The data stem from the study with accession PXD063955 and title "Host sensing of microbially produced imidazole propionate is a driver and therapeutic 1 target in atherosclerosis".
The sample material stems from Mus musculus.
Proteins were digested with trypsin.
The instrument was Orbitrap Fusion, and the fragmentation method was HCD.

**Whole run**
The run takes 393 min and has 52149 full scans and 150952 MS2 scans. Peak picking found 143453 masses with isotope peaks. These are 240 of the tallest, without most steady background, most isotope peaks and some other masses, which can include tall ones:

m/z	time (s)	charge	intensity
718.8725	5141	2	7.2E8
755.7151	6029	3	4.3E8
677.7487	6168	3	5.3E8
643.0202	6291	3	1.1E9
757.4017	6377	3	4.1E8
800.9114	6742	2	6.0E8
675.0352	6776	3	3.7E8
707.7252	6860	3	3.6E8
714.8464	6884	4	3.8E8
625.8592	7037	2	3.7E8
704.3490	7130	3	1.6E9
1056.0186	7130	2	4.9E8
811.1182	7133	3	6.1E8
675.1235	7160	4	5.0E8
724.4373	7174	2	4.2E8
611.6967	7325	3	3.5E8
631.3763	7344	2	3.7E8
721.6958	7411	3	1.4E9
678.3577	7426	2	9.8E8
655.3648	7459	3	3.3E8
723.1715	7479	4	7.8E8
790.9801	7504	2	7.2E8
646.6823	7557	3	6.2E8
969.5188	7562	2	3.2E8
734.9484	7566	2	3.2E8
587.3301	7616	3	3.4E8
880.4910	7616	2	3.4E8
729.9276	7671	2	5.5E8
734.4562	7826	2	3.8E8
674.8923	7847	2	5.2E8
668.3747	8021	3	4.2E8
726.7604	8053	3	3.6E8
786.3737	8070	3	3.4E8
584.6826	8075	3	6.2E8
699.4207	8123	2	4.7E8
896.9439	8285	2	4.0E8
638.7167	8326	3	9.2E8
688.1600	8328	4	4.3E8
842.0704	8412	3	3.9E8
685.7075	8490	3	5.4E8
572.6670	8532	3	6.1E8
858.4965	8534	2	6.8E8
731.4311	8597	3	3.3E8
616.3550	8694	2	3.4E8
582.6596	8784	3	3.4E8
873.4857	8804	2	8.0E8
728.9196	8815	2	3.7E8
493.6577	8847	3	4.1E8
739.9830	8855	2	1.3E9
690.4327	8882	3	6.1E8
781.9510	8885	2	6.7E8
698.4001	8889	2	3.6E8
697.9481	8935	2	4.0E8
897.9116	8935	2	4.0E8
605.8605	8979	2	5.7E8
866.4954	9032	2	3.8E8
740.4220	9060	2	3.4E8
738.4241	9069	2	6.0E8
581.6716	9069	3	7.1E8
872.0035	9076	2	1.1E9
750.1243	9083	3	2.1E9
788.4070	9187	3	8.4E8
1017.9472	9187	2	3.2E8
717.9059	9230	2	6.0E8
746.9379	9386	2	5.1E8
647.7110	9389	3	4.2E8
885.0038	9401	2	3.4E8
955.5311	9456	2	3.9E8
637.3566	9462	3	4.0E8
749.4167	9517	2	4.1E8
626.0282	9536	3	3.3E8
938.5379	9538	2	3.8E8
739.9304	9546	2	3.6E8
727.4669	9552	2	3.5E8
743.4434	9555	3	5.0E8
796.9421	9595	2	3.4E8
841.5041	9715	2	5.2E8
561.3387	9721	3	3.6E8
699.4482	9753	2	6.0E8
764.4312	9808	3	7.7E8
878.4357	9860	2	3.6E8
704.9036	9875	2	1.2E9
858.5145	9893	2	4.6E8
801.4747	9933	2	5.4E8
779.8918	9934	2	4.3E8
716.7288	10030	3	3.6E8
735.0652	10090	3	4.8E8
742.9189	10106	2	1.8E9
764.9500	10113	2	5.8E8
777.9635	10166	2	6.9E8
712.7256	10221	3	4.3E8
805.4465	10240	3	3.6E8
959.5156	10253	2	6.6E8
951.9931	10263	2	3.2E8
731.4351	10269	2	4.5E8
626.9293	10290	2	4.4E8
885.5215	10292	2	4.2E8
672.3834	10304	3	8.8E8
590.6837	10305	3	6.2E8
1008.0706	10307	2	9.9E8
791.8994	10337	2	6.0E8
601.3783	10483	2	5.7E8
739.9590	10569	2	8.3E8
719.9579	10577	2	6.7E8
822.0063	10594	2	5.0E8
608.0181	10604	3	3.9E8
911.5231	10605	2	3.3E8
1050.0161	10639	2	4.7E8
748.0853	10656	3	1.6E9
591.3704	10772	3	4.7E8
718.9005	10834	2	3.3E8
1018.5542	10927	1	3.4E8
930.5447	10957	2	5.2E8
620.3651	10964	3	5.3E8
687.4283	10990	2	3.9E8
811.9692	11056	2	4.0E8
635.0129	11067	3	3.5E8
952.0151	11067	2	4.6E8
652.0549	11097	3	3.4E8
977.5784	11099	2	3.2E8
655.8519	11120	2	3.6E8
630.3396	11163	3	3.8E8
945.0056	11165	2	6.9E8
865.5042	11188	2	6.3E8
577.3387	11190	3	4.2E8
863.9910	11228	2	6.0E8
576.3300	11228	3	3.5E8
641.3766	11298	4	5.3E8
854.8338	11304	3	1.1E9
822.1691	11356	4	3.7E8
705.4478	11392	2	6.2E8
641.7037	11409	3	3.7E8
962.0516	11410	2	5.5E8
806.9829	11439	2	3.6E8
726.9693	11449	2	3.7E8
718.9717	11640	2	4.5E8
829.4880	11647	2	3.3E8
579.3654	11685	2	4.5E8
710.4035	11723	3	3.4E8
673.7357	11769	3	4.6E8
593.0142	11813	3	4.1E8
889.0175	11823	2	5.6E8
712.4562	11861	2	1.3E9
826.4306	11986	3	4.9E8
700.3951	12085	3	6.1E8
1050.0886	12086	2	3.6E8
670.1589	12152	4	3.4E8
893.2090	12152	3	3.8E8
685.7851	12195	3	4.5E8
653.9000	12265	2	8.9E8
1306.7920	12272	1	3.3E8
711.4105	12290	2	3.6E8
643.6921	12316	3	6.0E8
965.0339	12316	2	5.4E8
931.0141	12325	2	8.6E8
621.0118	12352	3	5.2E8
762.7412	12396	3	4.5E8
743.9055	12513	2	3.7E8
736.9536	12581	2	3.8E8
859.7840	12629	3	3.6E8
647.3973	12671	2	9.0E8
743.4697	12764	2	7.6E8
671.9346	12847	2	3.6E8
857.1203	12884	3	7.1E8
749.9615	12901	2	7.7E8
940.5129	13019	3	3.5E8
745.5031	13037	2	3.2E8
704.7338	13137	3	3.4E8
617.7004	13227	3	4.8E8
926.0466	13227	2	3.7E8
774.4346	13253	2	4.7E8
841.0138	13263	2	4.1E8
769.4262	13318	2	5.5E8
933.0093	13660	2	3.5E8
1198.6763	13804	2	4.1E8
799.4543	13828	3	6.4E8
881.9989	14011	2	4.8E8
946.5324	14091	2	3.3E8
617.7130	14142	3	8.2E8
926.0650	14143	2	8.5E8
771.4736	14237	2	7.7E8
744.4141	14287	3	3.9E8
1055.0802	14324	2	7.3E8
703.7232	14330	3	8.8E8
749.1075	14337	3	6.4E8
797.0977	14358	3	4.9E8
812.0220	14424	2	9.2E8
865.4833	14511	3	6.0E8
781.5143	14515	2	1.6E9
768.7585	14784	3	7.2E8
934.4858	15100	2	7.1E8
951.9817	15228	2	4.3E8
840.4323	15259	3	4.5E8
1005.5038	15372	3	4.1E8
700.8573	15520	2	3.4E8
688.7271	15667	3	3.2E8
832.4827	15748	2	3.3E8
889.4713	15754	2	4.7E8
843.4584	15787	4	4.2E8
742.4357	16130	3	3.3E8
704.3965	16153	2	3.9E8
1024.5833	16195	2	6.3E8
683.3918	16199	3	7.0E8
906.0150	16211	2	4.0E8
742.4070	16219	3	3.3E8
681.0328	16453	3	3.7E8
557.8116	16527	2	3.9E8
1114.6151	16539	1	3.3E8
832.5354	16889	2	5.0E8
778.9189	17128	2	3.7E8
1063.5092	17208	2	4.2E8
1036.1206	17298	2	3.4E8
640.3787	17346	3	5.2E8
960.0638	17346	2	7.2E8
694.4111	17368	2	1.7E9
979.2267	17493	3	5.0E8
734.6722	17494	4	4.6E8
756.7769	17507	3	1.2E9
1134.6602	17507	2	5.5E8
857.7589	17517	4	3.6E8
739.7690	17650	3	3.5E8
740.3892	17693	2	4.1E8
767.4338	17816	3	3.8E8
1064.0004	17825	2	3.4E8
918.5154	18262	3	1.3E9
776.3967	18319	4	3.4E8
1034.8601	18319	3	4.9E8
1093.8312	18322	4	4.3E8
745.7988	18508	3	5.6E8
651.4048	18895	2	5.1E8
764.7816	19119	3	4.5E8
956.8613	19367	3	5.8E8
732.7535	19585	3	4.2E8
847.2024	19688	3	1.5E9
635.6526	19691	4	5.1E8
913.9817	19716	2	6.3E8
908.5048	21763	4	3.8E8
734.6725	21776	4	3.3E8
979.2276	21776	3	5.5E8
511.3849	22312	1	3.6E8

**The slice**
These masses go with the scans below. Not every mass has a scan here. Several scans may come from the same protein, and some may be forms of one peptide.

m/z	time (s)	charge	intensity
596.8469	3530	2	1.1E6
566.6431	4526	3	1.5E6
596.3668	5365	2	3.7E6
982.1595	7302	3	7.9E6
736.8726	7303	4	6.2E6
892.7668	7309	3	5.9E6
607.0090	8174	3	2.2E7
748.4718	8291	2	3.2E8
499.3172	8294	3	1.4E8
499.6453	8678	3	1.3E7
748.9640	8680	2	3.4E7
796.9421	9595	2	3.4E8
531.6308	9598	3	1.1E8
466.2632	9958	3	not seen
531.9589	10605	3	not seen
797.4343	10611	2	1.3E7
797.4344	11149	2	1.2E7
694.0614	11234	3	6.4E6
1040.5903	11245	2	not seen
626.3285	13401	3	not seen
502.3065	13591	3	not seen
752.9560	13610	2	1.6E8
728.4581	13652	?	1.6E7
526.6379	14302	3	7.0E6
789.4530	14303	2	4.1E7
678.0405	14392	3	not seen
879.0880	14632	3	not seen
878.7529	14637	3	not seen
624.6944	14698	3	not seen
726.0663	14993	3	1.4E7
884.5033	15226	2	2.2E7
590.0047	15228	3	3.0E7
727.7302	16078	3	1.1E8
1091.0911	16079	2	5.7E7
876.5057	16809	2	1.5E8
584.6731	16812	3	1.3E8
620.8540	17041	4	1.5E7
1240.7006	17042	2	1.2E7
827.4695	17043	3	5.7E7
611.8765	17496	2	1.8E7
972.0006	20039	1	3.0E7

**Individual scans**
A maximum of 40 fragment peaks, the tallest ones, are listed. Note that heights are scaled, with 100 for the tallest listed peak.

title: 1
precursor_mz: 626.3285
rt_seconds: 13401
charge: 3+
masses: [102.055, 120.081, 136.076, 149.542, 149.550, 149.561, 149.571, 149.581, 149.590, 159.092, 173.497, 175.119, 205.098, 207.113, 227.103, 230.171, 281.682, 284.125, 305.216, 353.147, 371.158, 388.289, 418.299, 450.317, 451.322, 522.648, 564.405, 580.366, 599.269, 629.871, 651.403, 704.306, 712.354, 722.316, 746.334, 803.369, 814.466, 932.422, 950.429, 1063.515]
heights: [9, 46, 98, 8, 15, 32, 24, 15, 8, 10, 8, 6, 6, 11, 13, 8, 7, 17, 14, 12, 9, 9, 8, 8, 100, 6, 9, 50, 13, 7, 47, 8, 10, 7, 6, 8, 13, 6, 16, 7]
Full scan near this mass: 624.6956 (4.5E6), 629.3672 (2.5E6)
Peptide call: FGFPEGSVELYAEK[+304.2071] [firm]
Matched peaks:
m/z 102.055: immonium E
m/z 120.081: immonium F
m/z 136.076: immonium Y
m/z 205.098: b2
m/z 227.103: int PE
m/z 281.682: y2-H2O++
m/z 284.125: int PEG
m/z 305.216: cleaved tag
m/z 371.158: int PEGS
m/z 451.322: y1
m/z 580.366: y2
m/z 599.269: int PEGSVE
m/z 651.403: y3
m/z 704.306: b7-H2O
m/z 722.316: b7
m/z 803.369: b8-H2O
m/z 814.466: y4
m/z 932.422: b9-H2O
m/z 950.429: b9
m/z 1063.515: b10

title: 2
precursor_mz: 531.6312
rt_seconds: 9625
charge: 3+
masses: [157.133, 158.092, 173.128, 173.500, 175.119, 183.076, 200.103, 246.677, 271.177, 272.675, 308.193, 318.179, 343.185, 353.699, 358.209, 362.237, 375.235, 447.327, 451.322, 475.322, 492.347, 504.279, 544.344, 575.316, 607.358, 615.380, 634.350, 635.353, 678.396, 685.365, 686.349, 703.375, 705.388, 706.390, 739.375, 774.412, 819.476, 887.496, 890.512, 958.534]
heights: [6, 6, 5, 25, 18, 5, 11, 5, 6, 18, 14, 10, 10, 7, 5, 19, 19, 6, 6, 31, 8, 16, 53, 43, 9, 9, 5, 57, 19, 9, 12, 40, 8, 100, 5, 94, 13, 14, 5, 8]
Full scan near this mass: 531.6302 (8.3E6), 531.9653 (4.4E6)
Peptide call: [+304.2071]-GLC[+57.0215]AIAQAESLR [firm]
Matched peaks:
m/z 158.092: y1-NH3
m/z 175.119: y1
m/z 200.103: int AQ
m/z 271.177: y2-NH3
m/z 343.185: y6-H2O++
m/z 358.209: y3-NH3
m/z 362.237: b1
m/z 375.235: y3
m/z 447.327: a2
m/z 475.322: b2
m/z 504.279: y4
m/z 575.316: y5
m/z 607.358: a3
m/z 635.353: b3
m/z 678.396: a4
m/z 685.365: y6-H2O
m/z 686.349: y6-NH3
m/z 703.375: y6
m/z 706.390: b4
m/z 774.412: y7
m/z 819.476: b5
m/z 887.496: y8
m/z 890.512: b6
m/z 958.534: y9

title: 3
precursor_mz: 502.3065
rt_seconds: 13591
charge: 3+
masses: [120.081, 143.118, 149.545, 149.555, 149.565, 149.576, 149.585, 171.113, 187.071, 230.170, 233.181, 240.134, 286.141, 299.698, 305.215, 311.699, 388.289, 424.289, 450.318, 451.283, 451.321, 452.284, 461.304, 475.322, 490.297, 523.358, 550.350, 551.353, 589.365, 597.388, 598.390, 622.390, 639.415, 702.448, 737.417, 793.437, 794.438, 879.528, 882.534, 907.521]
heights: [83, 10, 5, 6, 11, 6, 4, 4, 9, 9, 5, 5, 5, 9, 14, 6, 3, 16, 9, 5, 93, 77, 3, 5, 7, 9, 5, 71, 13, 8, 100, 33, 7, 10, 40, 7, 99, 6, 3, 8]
Peptide call: [+304.2071]-FVADGIFK[+304.2071] [firm]
Matched peaks:
m/z 120.081: immonium F
m/z 143.118: int VA-CO
m/z 171.113: int VA
m/z 187.071: int AD
m/z 286.141: int VAD
m/z 299.698: y2++
m/z 305.215: cleaved tag
m/z 424.289: a1
m/z 451.321: y1
m/z 452.284: b1
m/z 523.358: a2
m/z 551.353: b2
m/z 598.390: y2
m/z 622.390: b3
m/z 737.417: b4
m/z 794.438: b5
m/z 879.528: a6
m/z 907.521: b6

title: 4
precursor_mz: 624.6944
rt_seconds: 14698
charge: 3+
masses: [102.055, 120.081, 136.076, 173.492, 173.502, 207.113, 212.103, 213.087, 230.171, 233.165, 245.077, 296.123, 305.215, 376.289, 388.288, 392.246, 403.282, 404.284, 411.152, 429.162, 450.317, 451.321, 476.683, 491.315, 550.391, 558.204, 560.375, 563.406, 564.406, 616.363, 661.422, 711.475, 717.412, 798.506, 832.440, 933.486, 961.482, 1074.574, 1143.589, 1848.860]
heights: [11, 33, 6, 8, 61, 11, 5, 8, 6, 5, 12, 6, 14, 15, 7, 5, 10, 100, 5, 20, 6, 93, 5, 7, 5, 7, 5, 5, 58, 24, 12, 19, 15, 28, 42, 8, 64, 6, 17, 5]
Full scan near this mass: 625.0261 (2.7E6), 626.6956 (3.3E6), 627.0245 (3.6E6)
Peptide call: [+304.2071]-VPDTDEISFLK[+304.2071] [firm]
Matched peaks:
m/z 102.055: immonium E
m/z 120.081: immonium F
m/z 213.087: int PD
m/z 245.077: int DE
m/z 305.215: cleaved tag
m/z 376.289: a1
m/z 404.284: b1
m/z 429.162: int PDTD
m/z 451.321: y1
m/z 558.204: int PDTDE
m/z 564.406: y2
m/z 616.363: b3
m/z 711.475: y3
m/z 717.412: b4
m/z 798.506: y4
m/z 832.440: b5
m/z 933.486: a6
m/z 961.482: b6
m/z 1074.574: b7
m/z 1143.589: b8-H2O

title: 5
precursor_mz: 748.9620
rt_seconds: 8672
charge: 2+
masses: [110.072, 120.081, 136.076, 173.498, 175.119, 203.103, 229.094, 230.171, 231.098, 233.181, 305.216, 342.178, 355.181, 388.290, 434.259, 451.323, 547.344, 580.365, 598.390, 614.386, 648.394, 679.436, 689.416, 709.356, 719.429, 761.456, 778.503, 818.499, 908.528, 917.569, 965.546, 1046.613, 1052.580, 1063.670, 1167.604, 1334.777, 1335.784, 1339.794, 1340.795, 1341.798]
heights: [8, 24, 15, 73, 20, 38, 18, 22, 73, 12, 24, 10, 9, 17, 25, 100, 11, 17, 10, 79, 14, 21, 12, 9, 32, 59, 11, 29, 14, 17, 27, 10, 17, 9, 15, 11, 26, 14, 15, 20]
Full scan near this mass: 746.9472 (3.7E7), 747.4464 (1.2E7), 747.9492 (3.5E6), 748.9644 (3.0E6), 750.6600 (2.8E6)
Peptide call: [+304.2071]-ELTAVVQ[+0.9840]K[+304.2071] [firm]
Matched peaks:
m/z 305.216: cleaved tag
m/z 434.259: b1
m/z 451.323: y1
m/z 547.344: b2
m/z 580.365: y2
m/z 648.394: b3
m/z 679.436: y3
m/z 719.429: b4
m/z 778.503: y4
m/z 818.499: b5
m/z 917.569: b6
m/z 1046.613: b7
m/z 1063.670: y7

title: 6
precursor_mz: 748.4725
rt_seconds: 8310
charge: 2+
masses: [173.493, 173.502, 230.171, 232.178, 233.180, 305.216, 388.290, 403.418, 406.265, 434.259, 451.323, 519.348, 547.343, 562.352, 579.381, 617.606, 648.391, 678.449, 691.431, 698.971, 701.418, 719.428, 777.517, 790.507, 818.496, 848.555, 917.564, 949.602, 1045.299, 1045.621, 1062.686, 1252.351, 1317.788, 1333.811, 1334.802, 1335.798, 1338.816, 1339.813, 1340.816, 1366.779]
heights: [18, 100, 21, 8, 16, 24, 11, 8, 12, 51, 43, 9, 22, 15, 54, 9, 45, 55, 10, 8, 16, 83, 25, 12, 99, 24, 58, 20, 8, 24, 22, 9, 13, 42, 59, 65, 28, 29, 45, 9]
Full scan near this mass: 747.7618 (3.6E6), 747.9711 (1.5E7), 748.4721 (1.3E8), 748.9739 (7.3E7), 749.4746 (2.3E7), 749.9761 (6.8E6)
Against scan 5, this peptide measures about 0.98 Da lighter. Shared peaks include that scan's b1, b2, b3, b4, b5, b6 and y1. Shifted by that mass: scan 5's b7 to 1045.621, y2 to 579.381, y3 to 678.449, y4 to 777.517, y7 to 1062.686.
Peptide call: [+304.2071]-ELTAVVQK[+304.2071] [firm]
Matched peaks:
m/z 305.216: cleaved tag
m/z 406.265: a1
m/z 434.259: b1
m/z 451.323: y1
m/z 519.348: a2
m/z 547.343: b2
m/z 562.352: y2-NH3
m/z 579.381: y2
m/z 648.391: b3
m/z 678.449: y3
m/z 691.431: a4
m/z 701.418: b4-H2O
m/z 719.428: b4
m/z 777.517: y4
m/z 790.507: a5
m/z 818.496: b5
m/z 848.555: y5
m/z 917.564: b6
m/z 949.602: y6
m/z 1045.621: b7
m/z 1062.686: y7

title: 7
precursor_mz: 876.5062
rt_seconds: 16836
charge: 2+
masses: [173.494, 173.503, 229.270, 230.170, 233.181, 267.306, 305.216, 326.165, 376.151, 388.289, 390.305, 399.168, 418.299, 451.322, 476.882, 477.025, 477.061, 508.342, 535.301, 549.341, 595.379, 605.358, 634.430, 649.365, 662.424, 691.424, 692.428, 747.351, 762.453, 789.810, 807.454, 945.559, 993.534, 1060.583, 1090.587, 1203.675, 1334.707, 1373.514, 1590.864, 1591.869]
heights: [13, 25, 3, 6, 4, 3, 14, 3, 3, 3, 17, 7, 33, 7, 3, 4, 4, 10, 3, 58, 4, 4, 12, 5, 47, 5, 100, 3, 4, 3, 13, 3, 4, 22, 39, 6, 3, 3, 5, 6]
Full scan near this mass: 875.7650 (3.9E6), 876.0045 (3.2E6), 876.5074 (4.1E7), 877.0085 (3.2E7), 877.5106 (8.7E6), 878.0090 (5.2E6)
Peptide call: [+304.2071]-IMLPWDPSGK[+304.2071] [firm]
Matched peaks:
m/z 305.216: cleaved tag
m/z 390.305: a1
m/z 399.168: int PWD
m/z 418.299: b1
m/z 451.322: y1
m/z 508.342: y2
m/z 549.341: b2
m/z 595.379: y3
m/z 634.430: a3
m/z 662.424: b3
m/z 692.428: y4
m/z 807.454: y5
m/z 945.559: b5
m/z 993.534: y6
m/z 1060.583: b6
m/z 1090.587: y7
m/z 1203.675: y8
m/z 1334.707: y9

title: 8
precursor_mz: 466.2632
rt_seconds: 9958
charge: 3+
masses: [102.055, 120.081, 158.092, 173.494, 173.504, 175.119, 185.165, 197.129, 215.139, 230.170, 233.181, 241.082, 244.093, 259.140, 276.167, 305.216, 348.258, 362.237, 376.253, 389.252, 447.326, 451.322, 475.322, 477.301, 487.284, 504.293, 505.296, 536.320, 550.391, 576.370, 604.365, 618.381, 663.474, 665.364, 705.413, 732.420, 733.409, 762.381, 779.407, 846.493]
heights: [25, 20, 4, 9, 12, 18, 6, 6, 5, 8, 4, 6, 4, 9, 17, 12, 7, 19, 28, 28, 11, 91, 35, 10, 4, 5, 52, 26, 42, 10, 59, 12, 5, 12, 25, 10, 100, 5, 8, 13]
Peptide call: [+304.2071]-AELNEFLTR [firm]
Matched peaks:
m/z 102.055: immonium E
m/z 120.081: immonium F
m/z 158.092: y1-NH3
m/z 175.119: y1
m/z 259.140: y2-NH3
m/z 276.167: y2
m/z 305.216: cleaved tag
m/z 348.258: a1
m/z 376.253: b1
m/z 389.252: y3
m/z 477.301: a2
m/z 487.284: b2-H2O
m/z 505.296: b2
m/z 536.320: y4
m/z 618.381: b3
m/z 665.364: y5
m/z 732.420: b4
m/z 762.381: y6-NH3
m/z 779.407: y6

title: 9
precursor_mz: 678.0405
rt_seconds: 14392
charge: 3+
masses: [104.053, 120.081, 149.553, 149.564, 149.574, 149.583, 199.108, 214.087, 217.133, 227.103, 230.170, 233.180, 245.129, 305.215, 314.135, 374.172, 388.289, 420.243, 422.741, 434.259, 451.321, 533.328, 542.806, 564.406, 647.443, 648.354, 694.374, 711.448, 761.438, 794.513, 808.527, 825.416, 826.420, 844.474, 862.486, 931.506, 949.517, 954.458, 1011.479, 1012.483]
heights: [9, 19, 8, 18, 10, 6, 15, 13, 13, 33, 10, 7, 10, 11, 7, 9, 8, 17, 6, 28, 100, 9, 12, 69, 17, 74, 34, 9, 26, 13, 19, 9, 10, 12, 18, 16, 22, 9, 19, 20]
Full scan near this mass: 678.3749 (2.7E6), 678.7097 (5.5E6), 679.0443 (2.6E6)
Peptide call: [+304.2071]-EPYMEGVNPFIK[+304.2071] [firm]
Matched peaks:
m/z 104.053: immonium M
m/z 120.081: immonium F
m/z 217.133: int PF-CO
m/z 245.129: int PF
m/z 305.215: cleaved tag
m/z 434.259: b1
m/z 451.321: y1
m/z 564.406: y2
m/z 694.374: b3
m/z 808.527: y4
m/z 825.416: b4
m/z 954.458: b5
m/z 1011.479: b6
m/z 1012.483: b6 isotope
Likely interfering peptide: [+304.2071]-DIDITSPEFM[+15.9949]IK[+304.2071]/3 at m/z 678.37, with b2 533.328, b3 648.354, b4 761.438, b5 862.486, b6 949.517

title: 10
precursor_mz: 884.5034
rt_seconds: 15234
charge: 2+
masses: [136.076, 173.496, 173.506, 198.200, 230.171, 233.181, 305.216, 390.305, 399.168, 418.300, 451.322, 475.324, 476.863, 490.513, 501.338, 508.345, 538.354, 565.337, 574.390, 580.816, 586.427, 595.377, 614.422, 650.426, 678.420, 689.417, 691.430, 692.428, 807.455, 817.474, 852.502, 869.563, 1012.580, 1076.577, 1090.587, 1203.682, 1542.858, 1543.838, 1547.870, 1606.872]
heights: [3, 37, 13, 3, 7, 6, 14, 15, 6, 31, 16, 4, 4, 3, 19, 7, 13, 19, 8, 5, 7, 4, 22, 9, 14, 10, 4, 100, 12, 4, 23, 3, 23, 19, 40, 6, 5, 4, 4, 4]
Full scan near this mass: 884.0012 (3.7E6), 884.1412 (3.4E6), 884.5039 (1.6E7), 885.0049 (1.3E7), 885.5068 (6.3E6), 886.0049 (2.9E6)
Compared with scan 7, the neutral mass is about 15.99 Da heavier. The peaks in common include that scan's b1, y1, y2, y3, y4, y5, y7 and y8. Moved by the same mass: scan 7's b2 to 565.337, b3 to 678.420, b6 to 1076.577.
Peptide call: [+304.2071]-IM[+15.9949]LPWDPSGK[+304.2071] [firm]
Matched peaks:
m/z 305.216: cleaved tag
m/z 390.305: a1
m/z 399.168: int PWD
m/z 418.300: b1
m/z 451.322: y1
m/z 501.338: b2-CH4SO
m/z 508.345: y2
m/z 565.337: b2
m/z 595.377: y3
m/z 614.422: b3-CH4SO
m/z 650.426: a3
m/z 678.420: b3
m/z 692.428: y4
m/z 807.455: y5
m/z 852.502: prec-CH4SO++
m/z 1012.580: b6-CH4SO
m/z 1076.577: b6
m/z 1090.587: y7
m/z 1203.682: y8

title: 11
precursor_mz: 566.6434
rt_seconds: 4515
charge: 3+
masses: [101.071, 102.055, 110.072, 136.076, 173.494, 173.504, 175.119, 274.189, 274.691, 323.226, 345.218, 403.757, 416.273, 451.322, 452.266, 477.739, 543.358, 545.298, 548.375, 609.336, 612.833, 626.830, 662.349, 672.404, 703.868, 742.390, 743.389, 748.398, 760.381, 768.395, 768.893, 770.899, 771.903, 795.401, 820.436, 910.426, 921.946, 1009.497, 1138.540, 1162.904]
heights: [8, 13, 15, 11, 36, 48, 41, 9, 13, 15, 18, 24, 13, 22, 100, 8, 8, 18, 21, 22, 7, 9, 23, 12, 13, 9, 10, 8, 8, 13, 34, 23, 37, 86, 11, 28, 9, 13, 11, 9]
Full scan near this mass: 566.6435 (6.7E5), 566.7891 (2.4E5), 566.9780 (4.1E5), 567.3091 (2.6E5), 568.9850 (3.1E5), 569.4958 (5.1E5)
Peptide call: [+304.2071]-RVEVN[+0.9840]GEYATVR [firm]
Matched peaks:
m/z 102.055: immonium E
m/z 136.076: immonium Y
m/z 175.119: y1
m/z 274.189: y2
m/z 345.218: b3++
m/z 452.266: b5++
m/z 543.358: b2-NH3
m/z 545.298: b7++
m/z 609.336: y5
m/z 626.830: b8++
m/z 662.349: b9++
m/z 672.404: b3-NH3
m/z 703.868: b10-H2O++
m/z 795.401: y7
m/z 910.426: y8
m/z 1009.497: y9
m/z 1138.540: y10

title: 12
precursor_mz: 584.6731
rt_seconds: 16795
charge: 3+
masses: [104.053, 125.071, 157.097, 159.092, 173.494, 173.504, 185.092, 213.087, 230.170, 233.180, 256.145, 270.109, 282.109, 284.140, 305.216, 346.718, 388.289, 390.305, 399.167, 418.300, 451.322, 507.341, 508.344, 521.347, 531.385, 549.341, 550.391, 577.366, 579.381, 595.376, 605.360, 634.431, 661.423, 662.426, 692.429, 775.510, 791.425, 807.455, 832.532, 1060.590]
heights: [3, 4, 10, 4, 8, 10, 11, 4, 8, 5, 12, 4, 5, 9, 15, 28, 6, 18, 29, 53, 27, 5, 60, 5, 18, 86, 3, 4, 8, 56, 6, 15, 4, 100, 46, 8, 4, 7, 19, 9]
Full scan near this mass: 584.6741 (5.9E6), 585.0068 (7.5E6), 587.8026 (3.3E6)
Same neutral mass as scan 7, at another charge. Shared peaks include scan 7's b2, b3, b6, y1, y2, y3, y4 and y5.
Peptide call: [+304.2071]-IMLPWDPSGK[+304.2071] [firm]
Matched peaks:
m/z 104.053: immonium M
m/z 157.097: int PS-CO
m/z 159.092: immonium W
m/z 185.092: int PS
m/z 213.087: int DP
m/z 256.145: int PW-CO
m/z 284.140: int PW
m/z 305.216: cleaved tag
m/z 346.718: y4++
m/z 390.305: a1
m/z 399.167: int PWD
m/z 418.300: b1
m/z 451.322: y1
m/z 508.344: y2
m/z 521.347: a2
m/z 549.341: b2
m/z 577.366: y3-H2O
m/z 595.376: y3
m/z 634.431: a3
m/z 662.426: b3
m/z 692.429: y4
m/z 807.455: y5
m/z 1060.590: b6

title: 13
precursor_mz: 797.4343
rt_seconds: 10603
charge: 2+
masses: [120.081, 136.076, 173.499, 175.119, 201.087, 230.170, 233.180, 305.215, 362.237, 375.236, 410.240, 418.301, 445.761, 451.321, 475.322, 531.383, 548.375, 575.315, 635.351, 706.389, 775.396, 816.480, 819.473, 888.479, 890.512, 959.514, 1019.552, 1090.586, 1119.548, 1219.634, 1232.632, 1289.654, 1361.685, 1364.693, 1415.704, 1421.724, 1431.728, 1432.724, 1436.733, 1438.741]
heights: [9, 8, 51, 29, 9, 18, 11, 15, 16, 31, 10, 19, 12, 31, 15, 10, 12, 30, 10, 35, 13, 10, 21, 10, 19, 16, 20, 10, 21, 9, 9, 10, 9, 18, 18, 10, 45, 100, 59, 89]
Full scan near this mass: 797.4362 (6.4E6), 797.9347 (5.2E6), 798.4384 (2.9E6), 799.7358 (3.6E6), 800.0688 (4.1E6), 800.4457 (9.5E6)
Compared with scan 2, the neutral mass is about 0.98 Da heavier. The peaks in common include scan 2's b2, b3, b4, b5, b6, y1, y3 and y5. Moved by the same mass: that scan's y7 to 775.396, y8 to 888.479, y9 to 959.514.
Peptide call: [+304.2071]-GLC[+57.0215]AIAQ[+0.9840]AESLR [firm]
Matched peaks:
m/z 175.119: y1
m/z 305.215: cleaved tag
m/z 362.237: b1
m/z 375.236: y3
m/z 475.322: b2
m/z 575.315: y5
m/z 635.351: b3
m/z 706.389: b4
m/z 775.396: y7
m/z 819.473: b5
m/z 888.479: y8
m/z 890.512: b6
m/z 959.514: y9
m/z 1019.552: b7
m/z 1090.586: b8
m/z 1119.548: y10
m/z 1219.634: b9
m/z 1232.632: y11

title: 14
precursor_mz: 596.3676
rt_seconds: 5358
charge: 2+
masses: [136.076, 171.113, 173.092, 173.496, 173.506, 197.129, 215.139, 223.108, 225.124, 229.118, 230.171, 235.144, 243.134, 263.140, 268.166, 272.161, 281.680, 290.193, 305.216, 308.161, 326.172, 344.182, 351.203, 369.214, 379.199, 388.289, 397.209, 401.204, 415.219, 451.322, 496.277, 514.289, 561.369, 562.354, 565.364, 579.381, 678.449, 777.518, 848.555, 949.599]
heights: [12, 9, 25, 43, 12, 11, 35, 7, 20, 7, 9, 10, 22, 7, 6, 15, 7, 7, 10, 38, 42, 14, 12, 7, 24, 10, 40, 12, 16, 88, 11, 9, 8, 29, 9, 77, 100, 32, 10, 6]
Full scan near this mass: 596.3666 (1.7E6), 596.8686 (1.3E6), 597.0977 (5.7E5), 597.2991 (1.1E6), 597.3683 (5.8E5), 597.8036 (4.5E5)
Relative to scan 6, this peptide measures about 304.21 Da lighter. Shared peaks include that scan's y1, y2, y3, y4, y5 and y6. Shifted by that mass: that scan's b2 to 243.134, b3 to 344.182, b4 to 415.219, b5 to 514.289.
Peptide call: ELTAVVQK[+304.2071] [firm]
Matched peaks:
m/z 171.113: int AV
m/z 173.092: int TA
m/z 215.139: a2
m/z 225.124: b2-H2O
m/z 243.134: b2
m/z 272.161: int TAV
m/z 305.216: cleaved tag
m/z 326.172: b3-H2O
m/z 344.182: b3
m/z 397.209: b4-H2O
m/z 415.219: b4
m/z 451.322: y1
m/z 496.277: b5-H2O
m/z 514.289: b5
m/z 561.369: y2-H2O
m/z 562.354: y2-NH3
m/z 579.381: y2
m/z 678.449: y3
m/z 777.518: y4
m/z 848.555: y5
m/z 949.599: y6

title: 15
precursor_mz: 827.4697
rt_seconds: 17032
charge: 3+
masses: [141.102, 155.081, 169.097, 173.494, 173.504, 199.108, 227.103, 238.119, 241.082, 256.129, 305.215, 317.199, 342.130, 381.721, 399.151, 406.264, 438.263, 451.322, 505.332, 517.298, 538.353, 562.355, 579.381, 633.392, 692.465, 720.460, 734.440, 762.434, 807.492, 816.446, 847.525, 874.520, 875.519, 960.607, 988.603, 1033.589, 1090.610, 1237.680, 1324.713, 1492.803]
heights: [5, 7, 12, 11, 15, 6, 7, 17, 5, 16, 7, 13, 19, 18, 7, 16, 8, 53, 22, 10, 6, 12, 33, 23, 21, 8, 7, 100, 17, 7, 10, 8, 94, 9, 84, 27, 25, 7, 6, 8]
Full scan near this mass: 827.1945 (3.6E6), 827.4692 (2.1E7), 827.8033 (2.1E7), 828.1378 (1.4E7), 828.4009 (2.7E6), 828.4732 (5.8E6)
Peptide call: [+304.2071]-TVQELLPASFGPEDLQK[+304.2071] [firm]
Matched peaks:
m/z 141.102: int PA-CO
m/z 155.081: int GP
m/z 169.097: int PA
m/z 199.108: int PE-CO
m/z 227.103: int PE
m/z 238.119: int PAS-H2O
m/z 256.129: int PAS
m/z 305.215: cleaved tag
m/z 342.130: int PED
m/z 399.151: int GPED
m/z 406.264: b1
m/z 451.322: y1
m/z 505.332: b2
m/z 517.298: y6++
m/z 562.355: y2-NH3
m/z 579.381: y2
m/z 633.392: b3
m/z 692.465: y3
m/z 734.440: a4
m/z 762.434: b4
m/z 807.492: y4
m/z 847.525: a5
m/z 875.519: b5
m/z 960.607: a6
m/z 988.603: b6
m/z 1033.589: y6
m/z 1090.610: y7
m/z 1237.680: y8
m/z 1324.713: y9
m/z 1492.803: y11

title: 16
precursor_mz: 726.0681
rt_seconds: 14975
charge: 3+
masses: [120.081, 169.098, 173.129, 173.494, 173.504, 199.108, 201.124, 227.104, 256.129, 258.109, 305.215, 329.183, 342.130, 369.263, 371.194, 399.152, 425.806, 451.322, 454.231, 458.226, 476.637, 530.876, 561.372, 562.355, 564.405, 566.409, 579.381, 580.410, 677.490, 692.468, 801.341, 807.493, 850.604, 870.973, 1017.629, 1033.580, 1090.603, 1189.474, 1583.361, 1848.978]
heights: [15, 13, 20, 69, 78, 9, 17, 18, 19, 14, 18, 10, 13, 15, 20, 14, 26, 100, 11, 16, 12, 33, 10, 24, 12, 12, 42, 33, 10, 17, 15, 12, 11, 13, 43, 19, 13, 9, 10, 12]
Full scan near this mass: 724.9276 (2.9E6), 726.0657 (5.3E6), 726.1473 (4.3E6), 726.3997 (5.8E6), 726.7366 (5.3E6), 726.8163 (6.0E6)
Relative to scan 15, the neutral mass is about 304.20 Da lighter. Shared peaks include scan 15's y1, y2, y3, y4, y6 and y7. Shifted by that mass: that scan's b2 to 201.124, b3 to 329.183, b4 to 458.226.
Peptide call: TVQELLPASFGPEDLQK[+304.2071] [firm]
Matched peaks:
m/z 120.081: immonium F
m/z 173.129: a2
m/z 201.124: b2
m/z 256.129: int PAS
m/z 305.215: cleaved tag
m/z 329.183: b3
m/z 342.130: int PED
m/z 371.194: int QEL
m/z 399.152: int GPED
m/z 451.322: y1
m/z 458.226: b4
m/z 561.372: y2-H2O
m/z 562.355: y2-NH3
m/z 579.381: y2
m/z 692.468: y3
m/z 807.493: y4
m/z 1033.580: y6
m/z 1090.603: y7

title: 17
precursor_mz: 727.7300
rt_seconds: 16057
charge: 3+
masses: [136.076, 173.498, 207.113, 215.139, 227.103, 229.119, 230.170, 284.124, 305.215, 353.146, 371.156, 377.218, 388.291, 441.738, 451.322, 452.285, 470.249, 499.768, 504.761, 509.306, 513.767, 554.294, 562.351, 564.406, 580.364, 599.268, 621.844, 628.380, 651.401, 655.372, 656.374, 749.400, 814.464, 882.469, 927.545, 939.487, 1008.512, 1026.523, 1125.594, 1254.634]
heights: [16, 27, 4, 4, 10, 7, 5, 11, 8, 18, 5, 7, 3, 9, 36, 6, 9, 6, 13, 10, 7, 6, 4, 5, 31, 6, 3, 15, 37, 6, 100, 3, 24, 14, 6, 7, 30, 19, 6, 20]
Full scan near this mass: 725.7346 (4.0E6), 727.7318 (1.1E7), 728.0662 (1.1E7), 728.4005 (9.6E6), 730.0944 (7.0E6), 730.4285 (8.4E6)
Relative to scan 1, the neutral mass is about 304.20 Da heavier. The peaks in common include scan 1's y1, y2, y3 and y4. Moved by the same mass: that scan's b2 to 509.306, b7 to 1026.523, b9 to 1254.634.
Peptide call: [+304.2071]-FGFPEGSVELYAEK[+304.2071] [firm]
Matched peaks:
m/z 136.076: immonium Y
m/z 227.103: int PE
m/z 229.119: int VE
m/z 284.124: int PEG
m/z 305.215: cleaved tag
m/z 371.156: int PEGS
m/z 451.322: y1
m/z 452.285: b1
m/z 509.306: b2
m/z 562.351: y2-H2O
m/z 580.364: y2
m/z 599.268: int PEGSVE
m/z 621.844: y8++
m/z 628.380: a3
m/z 651.401: y3
m/z 656.374: b3
m/z 814.464: y4
m/z 882.469: b5
m/z 927.545: y5
m/z 939.487: b6
m/z 1008.512: b7-H2O
m/z 1026.523: b7
m/z 1125.594: b8
m/z 1254.634: b9

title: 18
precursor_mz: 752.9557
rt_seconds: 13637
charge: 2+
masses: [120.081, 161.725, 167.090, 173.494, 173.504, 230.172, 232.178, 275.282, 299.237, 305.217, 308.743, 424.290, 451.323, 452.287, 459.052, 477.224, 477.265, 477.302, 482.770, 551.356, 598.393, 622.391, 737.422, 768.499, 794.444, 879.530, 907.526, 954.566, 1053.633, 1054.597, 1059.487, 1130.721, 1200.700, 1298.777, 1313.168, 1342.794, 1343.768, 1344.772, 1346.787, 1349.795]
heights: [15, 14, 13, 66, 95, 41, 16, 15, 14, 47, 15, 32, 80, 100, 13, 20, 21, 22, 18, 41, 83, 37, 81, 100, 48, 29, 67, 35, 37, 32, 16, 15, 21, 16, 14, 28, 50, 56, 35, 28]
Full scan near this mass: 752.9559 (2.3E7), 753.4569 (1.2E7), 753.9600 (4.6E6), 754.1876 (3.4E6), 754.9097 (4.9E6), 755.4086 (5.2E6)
The same neutral mass as scan 3, at another charge. Recurring here: that scan's b1, b2, b3, b4, b5, b6, y1 and y2.
Peptide call: [+304.2071]-FVADGIFK[+304.2071] [firm]
Matched peaks:
m/z 120.081: immonium F
m/z 305.217: cleaved tag
m/z 424.290: a1
m/z 451.323: y1
m/z 452.287: b1
m/z 551.356: b2
m/z 598.393: y2
m/z 622.391: b3
m/z 737.422: b4
m/z 768.499: y4
m/z 794.444: b5
m/z 879.530: a6
m/z 907.526: b6
m/z 954.566: y6
m/z 1053.633: y7
m/z 1054.597: b7

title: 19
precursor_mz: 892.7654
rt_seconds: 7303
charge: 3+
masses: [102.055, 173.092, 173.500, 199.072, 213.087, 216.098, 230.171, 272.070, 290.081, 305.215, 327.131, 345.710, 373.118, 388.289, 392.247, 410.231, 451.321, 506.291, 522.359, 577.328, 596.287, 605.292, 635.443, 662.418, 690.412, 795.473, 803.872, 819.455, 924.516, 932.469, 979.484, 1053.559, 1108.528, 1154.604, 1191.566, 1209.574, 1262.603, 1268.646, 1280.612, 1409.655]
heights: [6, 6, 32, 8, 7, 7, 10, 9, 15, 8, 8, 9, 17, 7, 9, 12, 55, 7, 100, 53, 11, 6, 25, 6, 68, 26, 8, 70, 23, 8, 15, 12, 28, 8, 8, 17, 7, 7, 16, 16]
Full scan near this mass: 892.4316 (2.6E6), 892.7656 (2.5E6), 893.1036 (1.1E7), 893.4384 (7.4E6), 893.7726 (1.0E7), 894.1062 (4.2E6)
Peptide call: [+304.2071]-GPEESQPPQLYAAEDDETPAAR selected as M+1 [tentative] or [+304.2071]-NSLDSFGGRNQGGSSWEAPYSR [speculative]
Matched peaks (first sequence):
m/z 102.055: immonium E
m/z 305.215: cleaved tag
m/z 932.469: b6

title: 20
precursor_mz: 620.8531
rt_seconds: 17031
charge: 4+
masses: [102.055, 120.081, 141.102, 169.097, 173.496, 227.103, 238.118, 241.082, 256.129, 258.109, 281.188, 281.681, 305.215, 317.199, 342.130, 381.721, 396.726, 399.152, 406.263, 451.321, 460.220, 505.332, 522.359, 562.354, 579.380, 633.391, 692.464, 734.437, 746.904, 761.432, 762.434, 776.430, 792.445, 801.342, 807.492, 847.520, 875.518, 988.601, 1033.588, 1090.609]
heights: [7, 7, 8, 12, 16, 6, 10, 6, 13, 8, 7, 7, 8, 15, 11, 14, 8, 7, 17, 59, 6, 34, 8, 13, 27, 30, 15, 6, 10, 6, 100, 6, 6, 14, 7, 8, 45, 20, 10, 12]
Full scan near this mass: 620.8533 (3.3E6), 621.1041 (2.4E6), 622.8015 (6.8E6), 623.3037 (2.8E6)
Same neutral mass as scan 15, at another charge and at about the same time. The peaks in common include that scan's b5, b6, y1, y2, y3, y4, y6 and y7.
Peptide call: [+304.2071]-TVQELLPASFGPEDLQK[+304.2071] [firm]
Matched peaks:
m/z 102.055: immonium E
m/z 120.081: immonium F
m/z 141.102: int PA-CO
m/z 169.097: int PA
m/z 227.103: int PE
m/z 238.118: int PAS-H2O
m/z 256.129: int PAS
m/z 258.109: int QE
m/z 281.681: y2-NH3++
m/z 305.215: cleaved tag
m/z 342.130: int PED
m/z 399.152: int GPED
m/z 406.263: b1
m/z 451.321: y1
m/z 460.220: int PASFG
m/z 505.332: b2
m/z 562.354: y2-NH3
m/z 579.380: y2
m/z 633.391: b3
m/z 692.464: y3
m/z 734.437: a4
m/z 746.904: y11++
m/z 762.434: b4
m/z 807.492: y4
m/z 847.520: a5
m/z 875.518: b5
m/z 988.601: b6
m/z 1033.588: y6
m/z 1090.609: y7

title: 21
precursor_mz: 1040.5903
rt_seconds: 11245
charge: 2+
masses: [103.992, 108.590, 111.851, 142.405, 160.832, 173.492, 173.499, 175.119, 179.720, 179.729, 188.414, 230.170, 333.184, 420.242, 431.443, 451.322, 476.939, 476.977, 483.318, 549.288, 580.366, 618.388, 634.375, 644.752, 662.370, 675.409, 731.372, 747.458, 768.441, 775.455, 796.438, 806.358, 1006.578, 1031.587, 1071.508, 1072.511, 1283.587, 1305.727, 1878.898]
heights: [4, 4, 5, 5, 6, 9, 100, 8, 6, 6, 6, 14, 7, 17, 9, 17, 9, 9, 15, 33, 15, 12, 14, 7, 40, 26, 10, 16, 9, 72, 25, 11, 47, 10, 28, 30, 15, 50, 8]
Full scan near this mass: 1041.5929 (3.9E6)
Peptide call: [+304.2071]-DEILPTTPISEQ[+0.9840]K[+304.2071] [firm]
Matched peaks:
m/z 420.242: b1
m/z 451.322: y1
m/z 549.288: b2
m/z 580.366: y2
m/z 634.375: a3
m/z 662.370: b3
m/z 747.458: a4
m/z 775.455: b4
m/z 796.438: y4
m/z 1006.578: y6
m/z 1031.587: prec-H2O++
m/z 1305.727: y9

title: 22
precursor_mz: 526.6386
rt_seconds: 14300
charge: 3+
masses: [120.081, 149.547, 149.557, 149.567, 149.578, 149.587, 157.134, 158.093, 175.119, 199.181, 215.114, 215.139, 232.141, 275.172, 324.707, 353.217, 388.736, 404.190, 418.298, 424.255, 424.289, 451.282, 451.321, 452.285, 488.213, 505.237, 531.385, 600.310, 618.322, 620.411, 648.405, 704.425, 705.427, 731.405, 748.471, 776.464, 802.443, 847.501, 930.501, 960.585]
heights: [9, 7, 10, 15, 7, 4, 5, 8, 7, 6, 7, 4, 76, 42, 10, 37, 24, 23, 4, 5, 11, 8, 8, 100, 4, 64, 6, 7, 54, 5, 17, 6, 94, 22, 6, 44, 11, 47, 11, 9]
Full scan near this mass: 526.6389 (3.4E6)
Peptide call: [+304.2071]-FPVGAALLTGDGR [firm]
Matched peaks:
m/z 120.081: immonium F
m/z 158.093: y1-NH3
m/z 175.119: y1
m/z 215.114: y2-NH3
m/z 215.139: int LT
m/z 232.141: y2
m/z 404.190: y4
m/z 424.289: a1
m/z 452.285: b1
m/z 488.213: y5-NH3
m/z 505.237: y5
m/z 600.310: y6-H2O
m/z 618.322: y6
m/z 620.411: a3
m/z 648.405: b3
m/z 705.427: b4
m/z 731.405: y7
m/z 748.471: a5
m/z 776.464: b5
m/z 802.443: y8
m/z 847.501: b6
m/z 930.501: y10
m/z 960.585: b7

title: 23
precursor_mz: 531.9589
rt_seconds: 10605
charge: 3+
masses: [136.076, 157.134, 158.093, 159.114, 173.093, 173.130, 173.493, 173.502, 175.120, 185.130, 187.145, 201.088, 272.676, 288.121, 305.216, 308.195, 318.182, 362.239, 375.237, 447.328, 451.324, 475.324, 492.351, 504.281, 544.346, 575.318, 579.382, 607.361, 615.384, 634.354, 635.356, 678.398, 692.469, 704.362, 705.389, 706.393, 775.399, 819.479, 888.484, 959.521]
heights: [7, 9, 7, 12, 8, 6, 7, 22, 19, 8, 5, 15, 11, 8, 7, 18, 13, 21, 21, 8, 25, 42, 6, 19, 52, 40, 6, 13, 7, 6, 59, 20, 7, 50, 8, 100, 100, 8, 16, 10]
The same neutral mass as scan 13, in a different charge state and at about the same time. Shared peaks include that scan's b4, b5, y1, y3, y5, y7, y8 and y9.
Peptide call: [+304.2071]-GLC[+57.0215]AIAQ[+0.9840]AESLR [firm]
Matched peaks:
m/z 157.134: int AI-CO
m/z 158.093: y1-NH3
m/z 173.093: int AQ[+0.9840]-CO
m/z 175.120: y1
m/z 185.130: int AI
m/z 201.088: int AQ[+0.9840]
m/z 288.121: int AES
m/z 305.216: cleaved tag
m/z 362.239: b1
m/z 375.237: y3
m/z 447.328: a2
m/z 475.324: b2
m/z 504.281: y4
m/z 575.318: y5
m/z 607.361: a3
m/z 635.356: b3
m/z 678.398: a4
m/z 704.362: y6
m/z 706.393: b4
m/z 775.399: y7
m/z 819.479: b5
m/z 888.484: y8
m/z 959.521: y9

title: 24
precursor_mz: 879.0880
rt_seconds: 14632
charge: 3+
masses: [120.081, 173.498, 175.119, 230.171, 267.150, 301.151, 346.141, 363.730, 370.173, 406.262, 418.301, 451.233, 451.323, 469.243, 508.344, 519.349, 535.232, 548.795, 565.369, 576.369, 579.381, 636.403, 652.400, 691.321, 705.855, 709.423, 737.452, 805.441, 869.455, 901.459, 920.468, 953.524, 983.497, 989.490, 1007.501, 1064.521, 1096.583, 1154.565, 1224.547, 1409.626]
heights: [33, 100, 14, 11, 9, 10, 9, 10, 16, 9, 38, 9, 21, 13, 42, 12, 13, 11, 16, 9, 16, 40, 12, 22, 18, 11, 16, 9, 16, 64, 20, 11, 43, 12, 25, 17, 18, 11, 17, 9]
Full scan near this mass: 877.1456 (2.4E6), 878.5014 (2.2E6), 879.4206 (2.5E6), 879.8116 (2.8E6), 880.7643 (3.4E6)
Peptide call: [+304.2071]-IFSGC[+57.0215]NIENAC[+57.0215]YPLGVC[+57.0215]AER selected as M+1 [firm]
Matched peaks:
m/z 120.081: immonium F
m/z 175.119: y1
m/z 418.301: b1
m/z 451.233: y8++
m/z 535.232: y4
m/z 565.369: b2
m/z 652.400: b3
m/z 691.321: y6
m/z 709.423: b4
m/z 869.455: b5
m/z 901.459: y8
m/z 983.497: b6
m/z 1064.521: y9
m/z 1096.583: b7
m/z 1224.547: y10
m/z 1409.626: y12

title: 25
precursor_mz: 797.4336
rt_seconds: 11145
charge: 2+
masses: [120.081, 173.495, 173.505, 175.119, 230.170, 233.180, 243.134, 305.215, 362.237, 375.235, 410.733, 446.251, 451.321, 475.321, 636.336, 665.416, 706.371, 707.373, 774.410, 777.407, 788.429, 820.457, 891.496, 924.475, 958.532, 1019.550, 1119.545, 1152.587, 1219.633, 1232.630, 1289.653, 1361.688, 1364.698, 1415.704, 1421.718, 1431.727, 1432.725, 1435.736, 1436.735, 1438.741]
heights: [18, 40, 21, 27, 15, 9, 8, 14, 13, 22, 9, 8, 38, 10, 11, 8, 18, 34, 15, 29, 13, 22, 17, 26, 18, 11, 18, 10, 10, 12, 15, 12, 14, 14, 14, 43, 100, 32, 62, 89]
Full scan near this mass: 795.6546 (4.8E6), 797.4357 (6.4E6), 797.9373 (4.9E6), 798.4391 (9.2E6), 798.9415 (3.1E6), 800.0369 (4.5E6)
Peptide call: none found

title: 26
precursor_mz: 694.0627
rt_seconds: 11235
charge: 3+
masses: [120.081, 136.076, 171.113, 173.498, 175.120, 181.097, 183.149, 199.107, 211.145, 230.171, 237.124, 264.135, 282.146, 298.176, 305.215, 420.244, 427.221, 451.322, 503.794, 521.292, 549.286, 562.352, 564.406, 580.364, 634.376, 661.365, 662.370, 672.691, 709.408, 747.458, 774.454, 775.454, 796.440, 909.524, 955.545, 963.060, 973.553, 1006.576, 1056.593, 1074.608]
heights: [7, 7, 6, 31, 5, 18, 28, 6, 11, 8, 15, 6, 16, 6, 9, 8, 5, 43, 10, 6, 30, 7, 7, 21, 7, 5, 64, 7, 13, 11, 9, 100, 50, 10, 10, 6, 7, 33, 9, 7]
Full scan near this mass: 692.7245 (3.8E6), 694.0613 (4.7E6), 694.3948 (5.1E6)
Same neutral mass as scan 21, in a different charge state and at about the same time. Shared peaks include scan 21's b1, b2, b3, b4, y1, y2, y4 and y6.
Peptide call: [+304.2071]-DEILPTTPISEQ[+0.9840]K[+304.2071] [firm]
Matched peaks:
m/z 171.113: int PT-CO
m/z 181.097: int PT-H2O
m/z 183.149: int LP-CO
m/z 199.107: int PT
m/z 211.145: int LP
m/z 298.176: int PIS
m/z 305.215: cleaved tag
m/z 420.244: b1
m/z 427.221: int PISE
m/z 451.322: y1
m/z 503.794: y6++
m/z 521.292: a2
m/z 549.286: b2
m/z 562.352: y2-H2O
m/z 580.364: y2
m/z 634.376: a3
m/z 662.370: b3
m/z 709.408: y3
m/z 747.458: a4
m/z 775.454: b4
m/z 796.440: y4
m/z 909.524: y5
m/z 955.545: b6-H2O
m/z 973.553: b6
m/z 1006.576: y6
m/z 1056.593: b7-H2O
m/z 1074.608: b7

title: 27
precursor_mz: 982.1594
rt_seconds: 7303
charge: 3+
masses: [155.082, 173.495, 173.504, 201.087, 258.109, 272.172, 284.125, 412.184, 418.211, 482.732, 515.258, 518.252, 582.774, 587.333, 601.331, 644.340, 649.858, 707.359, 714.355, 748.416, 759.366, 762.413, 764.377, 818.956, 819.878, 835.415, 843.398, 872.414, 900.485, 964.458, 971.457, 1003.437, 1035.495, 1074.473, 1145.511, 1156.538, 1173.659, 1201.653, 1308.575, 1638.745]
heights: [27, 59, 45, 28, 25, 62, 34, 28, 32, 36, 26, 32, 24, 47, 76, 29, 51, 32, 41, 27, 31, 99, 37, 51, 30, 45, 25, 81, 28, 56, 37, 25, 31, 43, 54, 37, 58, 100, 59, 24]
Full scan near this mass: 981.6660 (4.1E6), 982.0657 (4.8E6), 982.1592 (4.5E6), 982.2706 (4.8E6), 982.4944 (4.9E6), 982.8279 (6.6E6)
Peptide call: [+304.2071]-IRGPEESQPPQLYAAEDDETPAAR [good]
Matched peaks:
m/z 155.082: int GP
m/z 201.087: int AE
m/z 284.125: int GPE
m/z 601.331: b8++
m/z 644.340: y6
m/z 649.858: b9++
m/z 759.366: y7
m/z 762.413: b11++
m/z 818.956: b12++
m/z 872.414: y16++
m/z 900.485: b13++
m/z 971.457: y18-NH3++
m/z 1003.437: y9
m/z 1074.473: y10
m/z 1145.511: y11
m/z 1173.659: a8
m/z 1201.653: b8
m/z 1308.575: y12

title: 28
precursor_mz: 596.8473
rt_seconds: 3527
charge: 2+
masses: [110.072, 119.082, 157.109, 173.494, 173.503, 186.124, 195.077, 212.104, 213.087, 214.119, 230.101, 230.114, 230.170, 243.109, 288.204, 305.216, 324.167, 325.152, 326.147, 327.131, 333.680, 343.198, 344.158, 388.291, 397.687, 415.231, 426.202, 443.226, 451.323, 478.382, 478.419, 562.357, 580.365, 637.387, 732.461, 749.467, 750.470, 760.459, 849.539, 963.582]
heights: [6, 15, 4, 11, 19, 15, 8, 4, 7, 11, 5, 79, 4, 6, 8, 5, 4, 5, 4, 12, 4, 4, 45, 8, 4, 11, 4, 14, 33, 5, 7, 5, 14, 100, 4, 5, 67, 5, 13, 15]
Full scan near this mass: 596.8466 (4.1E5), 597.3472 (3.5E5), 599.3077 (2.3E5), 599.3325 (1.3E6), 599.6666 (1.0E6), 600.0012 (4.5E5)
Peptide call: TQNVLGEK[+304.2071] [firm]
Matched peaks:
m/z 186.124: int NV-CO
m/z 212.104: b2-H2O
m/z 213.087: b2-NH3
m/z 214.119: int NV
m/z 230.114: b2
m/z 243.109: int QN
m/z 305.216: cleaved tag
m/z 326.147: b3-H2O
m/z 327.131: b3-NH3
m/z 344.158: b3
m/z 415.231: a4
m/z 426.202: b4-NH3
m/z 443.226: b4
m/z 451.323: y1
m/z 562.357: y2-H2O
m/z 580.365: y2
m/z 637.387: y3
m/z 732.461: y4-H2O
m/z 750.470: y4
m/z 849.539: y5
m/z 963.582: y6

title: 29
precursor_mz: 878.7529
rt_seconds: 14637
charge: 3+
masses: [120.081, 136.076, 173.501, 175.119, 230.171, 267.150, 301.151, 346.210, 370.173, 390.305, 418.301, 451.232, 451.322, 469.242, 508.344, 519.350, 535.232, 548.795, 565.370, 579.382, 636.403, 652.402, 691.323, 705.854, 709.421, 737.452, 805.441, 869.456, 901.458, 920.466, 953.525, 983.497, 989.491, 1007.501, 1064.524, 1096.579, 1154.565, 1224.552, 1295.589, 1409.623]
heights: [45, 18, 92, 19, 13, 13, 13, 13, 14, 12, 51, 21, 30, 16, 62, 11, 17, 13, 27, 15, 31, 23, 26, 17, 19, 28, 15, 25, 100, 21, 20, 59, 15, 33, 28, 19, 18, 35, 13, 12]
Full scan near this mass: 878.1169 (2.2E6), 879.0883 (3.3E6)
Peptide call: [+304.2071]-IFSGC[+57.0215]NIENAC[+57.0215]YPLGVC[+57.0215]AER [firm]
Matched peaks:
m/z 120.081: immonium F
m/z 136.076: immonium Y
m/z 175.119: y1
m/z 390.305: a1
m/z 418.301: b1
m/z 451.232: y8++
m/z 535.232: y4
m/z 565.370: b2
m/z 652.402: b3
m/z 691.323: y6
m/z 709.421: b4
m/z 869.456: b5
m/z 901.458: y8
m/z 983.497: b6
m/z 1064.524: y9
m/z 1096.579: b7
m/z 1224.552: y10
m/z 1295.589: y11
m/z 1409.623: y12

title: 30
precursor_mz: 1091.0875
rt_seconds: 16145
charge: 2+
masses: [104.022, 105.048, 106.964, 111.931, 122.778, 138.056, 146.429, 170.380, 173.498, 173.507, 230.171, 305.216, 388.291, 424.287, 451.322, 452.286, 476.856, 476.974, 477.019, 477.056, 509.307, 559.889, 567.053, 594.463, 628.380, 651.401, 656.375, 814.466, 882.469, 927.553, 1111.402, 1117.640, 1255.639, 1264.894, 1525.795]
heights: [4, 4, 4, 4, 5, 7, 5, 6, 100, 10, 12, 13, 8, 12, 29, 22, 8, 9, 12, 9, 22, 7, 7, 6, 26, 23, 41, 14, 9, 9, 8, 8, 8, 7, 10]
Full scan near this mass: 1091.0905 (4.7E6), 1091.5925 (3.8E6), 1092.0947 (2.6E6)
The same neutral mass as scan 17, at another charge. Recurring here: that scan's b1, b2, b3, b5, y1, y3, y4 and y5.
Peptide call: [+304.2071]-FGFPEGSVELYAEK[+304.2071] [firm]
Matched peaks:
m/z 305.216: cleaved tag
m/z 424.287: a1
m/z 451.322: y1
m/z 452.286: b1
m/z 509.307: b2
m/z 628.380: a3
m/z 651.401: y3
m/z 656.375: b3
m/z 814.466: y4
m/z 882.469: b5
m/z 927.553: y5

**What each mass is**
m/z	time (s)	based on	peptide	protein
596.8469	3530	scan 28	TQNVLGEK[+304.2071]	Rps3
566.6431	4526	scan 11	[+304.2071]-RVEVN[+0.9840]GEYATVR	Tbce
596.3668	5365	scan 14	ELTAVVQK[+304.2071]	Rps3
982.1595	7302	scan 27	[+304.2071]-IRGPEESQPPQLYAAEDDETPAAR	Exosc6
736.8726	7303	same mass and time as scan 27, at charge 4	[+304.2071]-IRGPEESQPPQLYAAEDDETPAAR	Exosc6
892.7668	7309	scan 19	[+304.2071]-GPEESQPPQLYAAEDDETPAAR selected as M+1 (uncertain)	Exosc6, if the peptide is right
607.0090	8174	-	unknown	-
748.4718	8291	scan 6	[+304.2071]-ELTAVVQK[+304.2071]	Rps3
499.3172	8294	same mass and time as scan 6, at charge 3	[+304.2071]-ELTAVVQK[+304.2071]	Rps3
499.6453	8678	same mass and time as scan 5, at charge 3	[+304.2071]-ELTAVVQ[+0.9840]K[+304.2071]	Rps3
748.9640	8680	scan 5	[+304.2071]-ELTAVVQ[+0.9840]K[+304.2071]	Rps3
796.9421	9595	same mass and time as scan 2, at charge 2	[+304.2071]-GLC[+57.0215]AIAQAESLR	Rps3
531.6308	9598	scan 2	[+304.2071]-GLC[+57.0215]AIAQAESLR	Rps3
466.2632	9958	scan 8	[+304.2071]-AELNEFLTR	Rps3
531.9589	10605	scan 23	[+304.2071]-GLC[+57.0215]AIAQ[+0.9840]AESLR	Rps3
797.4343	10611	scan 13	[+304.2071]-GLC[+57.0215]AIAQ[+0.9840]AESLR	Rps3
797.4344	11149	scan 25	unknown	-
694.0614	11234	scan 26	[+304.2071]-DEILPTTPISEQ[+0.9840]K[+304.2071]	Rps3
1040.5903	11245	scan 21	[+304.2071]-DEILPTTPISEQ[+0.9840]K[+304.2071]	Rps3
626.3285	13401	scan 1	FGFPEGSVELYAEK[+304.2071]	Rps3
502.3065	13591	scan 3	[+304.2071]-FVADGIFK[+304.2071]	Rps3
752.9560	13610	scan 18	[+304.2071]-FVADGIFK[+304.2071]	Rps3
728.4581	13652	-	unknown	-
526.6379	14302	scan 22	[+304.2071]-FPVGAALLTGDGR	Cda
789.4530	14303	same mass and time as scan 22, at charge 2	[+304.2071]-FPVGAALLTGDGR	Cda
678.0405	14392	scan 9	[+304.2071]-EPYMEGVNPFIK[+304.2071]	Rasa1
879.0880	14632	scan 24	[+304.2071]-IFSGC[+57.0215]NIENAC[+57.0215]YPLGVC[+57.0215]AER selected as M+1	Cda
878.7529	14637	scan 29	[+304.2071]-IFSGC[+57.0215]NIENAC[+57.0215]YPLGVC[+57.0215]AER	Cda
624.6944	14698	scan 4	[+304.2071]-VPDTDEISFLK[+304.2071]	Rasa1
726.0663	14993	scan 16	TVQELLPASFGPEDLQK[+304.2071]	Cda
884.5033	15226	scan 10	[+304.2071]-IM[+15.9949]LPWDPSGK[+304.2071]	Rps3
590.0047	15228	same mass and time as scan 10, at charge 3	[+304.2071]-IM[+15.9949]LPWDPSGK[+304.2071]	Rps3
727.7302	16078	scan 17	[+304.2071]-FGFPEGSVELYAEK[+304.2071]	Rps3
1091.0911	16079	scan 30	[+304.2071]-FGFPEGSVELYAEK[+304.2071]	Rps3
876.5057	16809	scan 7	[+304.2071]-IMLPWDPSGK[+304.2071]	Rps3
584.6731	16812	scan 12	[+304.2071]-IMLPWDPSGK[+304.2071]	Rps3
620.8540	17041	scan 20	[+304.2071]-TVQELLPASFGPEDLQK[+304.2071]	Cda
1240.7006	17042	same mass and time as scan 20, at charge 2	[+304.2071]-TVQELLPASFGPEDLQK[+304.2071]	Cda
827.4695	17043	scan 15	[+304.2071]-TVQELLPASFGPEDLQK[+304.2071]	Cda
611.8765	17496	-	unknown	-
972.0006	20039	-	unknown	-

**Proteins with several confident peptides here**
- Scans 1, 2, 3, 5, 6, 7, 8, 10, 12, 13, 14, 17, 18, 21, 23, 26, 28 and 30: 8 peptides of Small ribosomal subunit protein uS3 (Rps3, P62908). These scans cover residues 11-27, 55-62, 68-75, 77-90, 95-106, 188-197 and 215-227 of its 243 residues.
- Scans 4 and 9: 2 peptides of Ras GTPase-activating protein 1 (Rasa1, E9PYG6). These scans cover residues 284-294 and 941-952 of its 1038 residues.
- Scans 15, 16, 20, 22, 24 and 29: 3 peptides of Cytidine deaminase (Cda, P56389). These scans cover residues 36-68 and 128-144 of its 146 residues.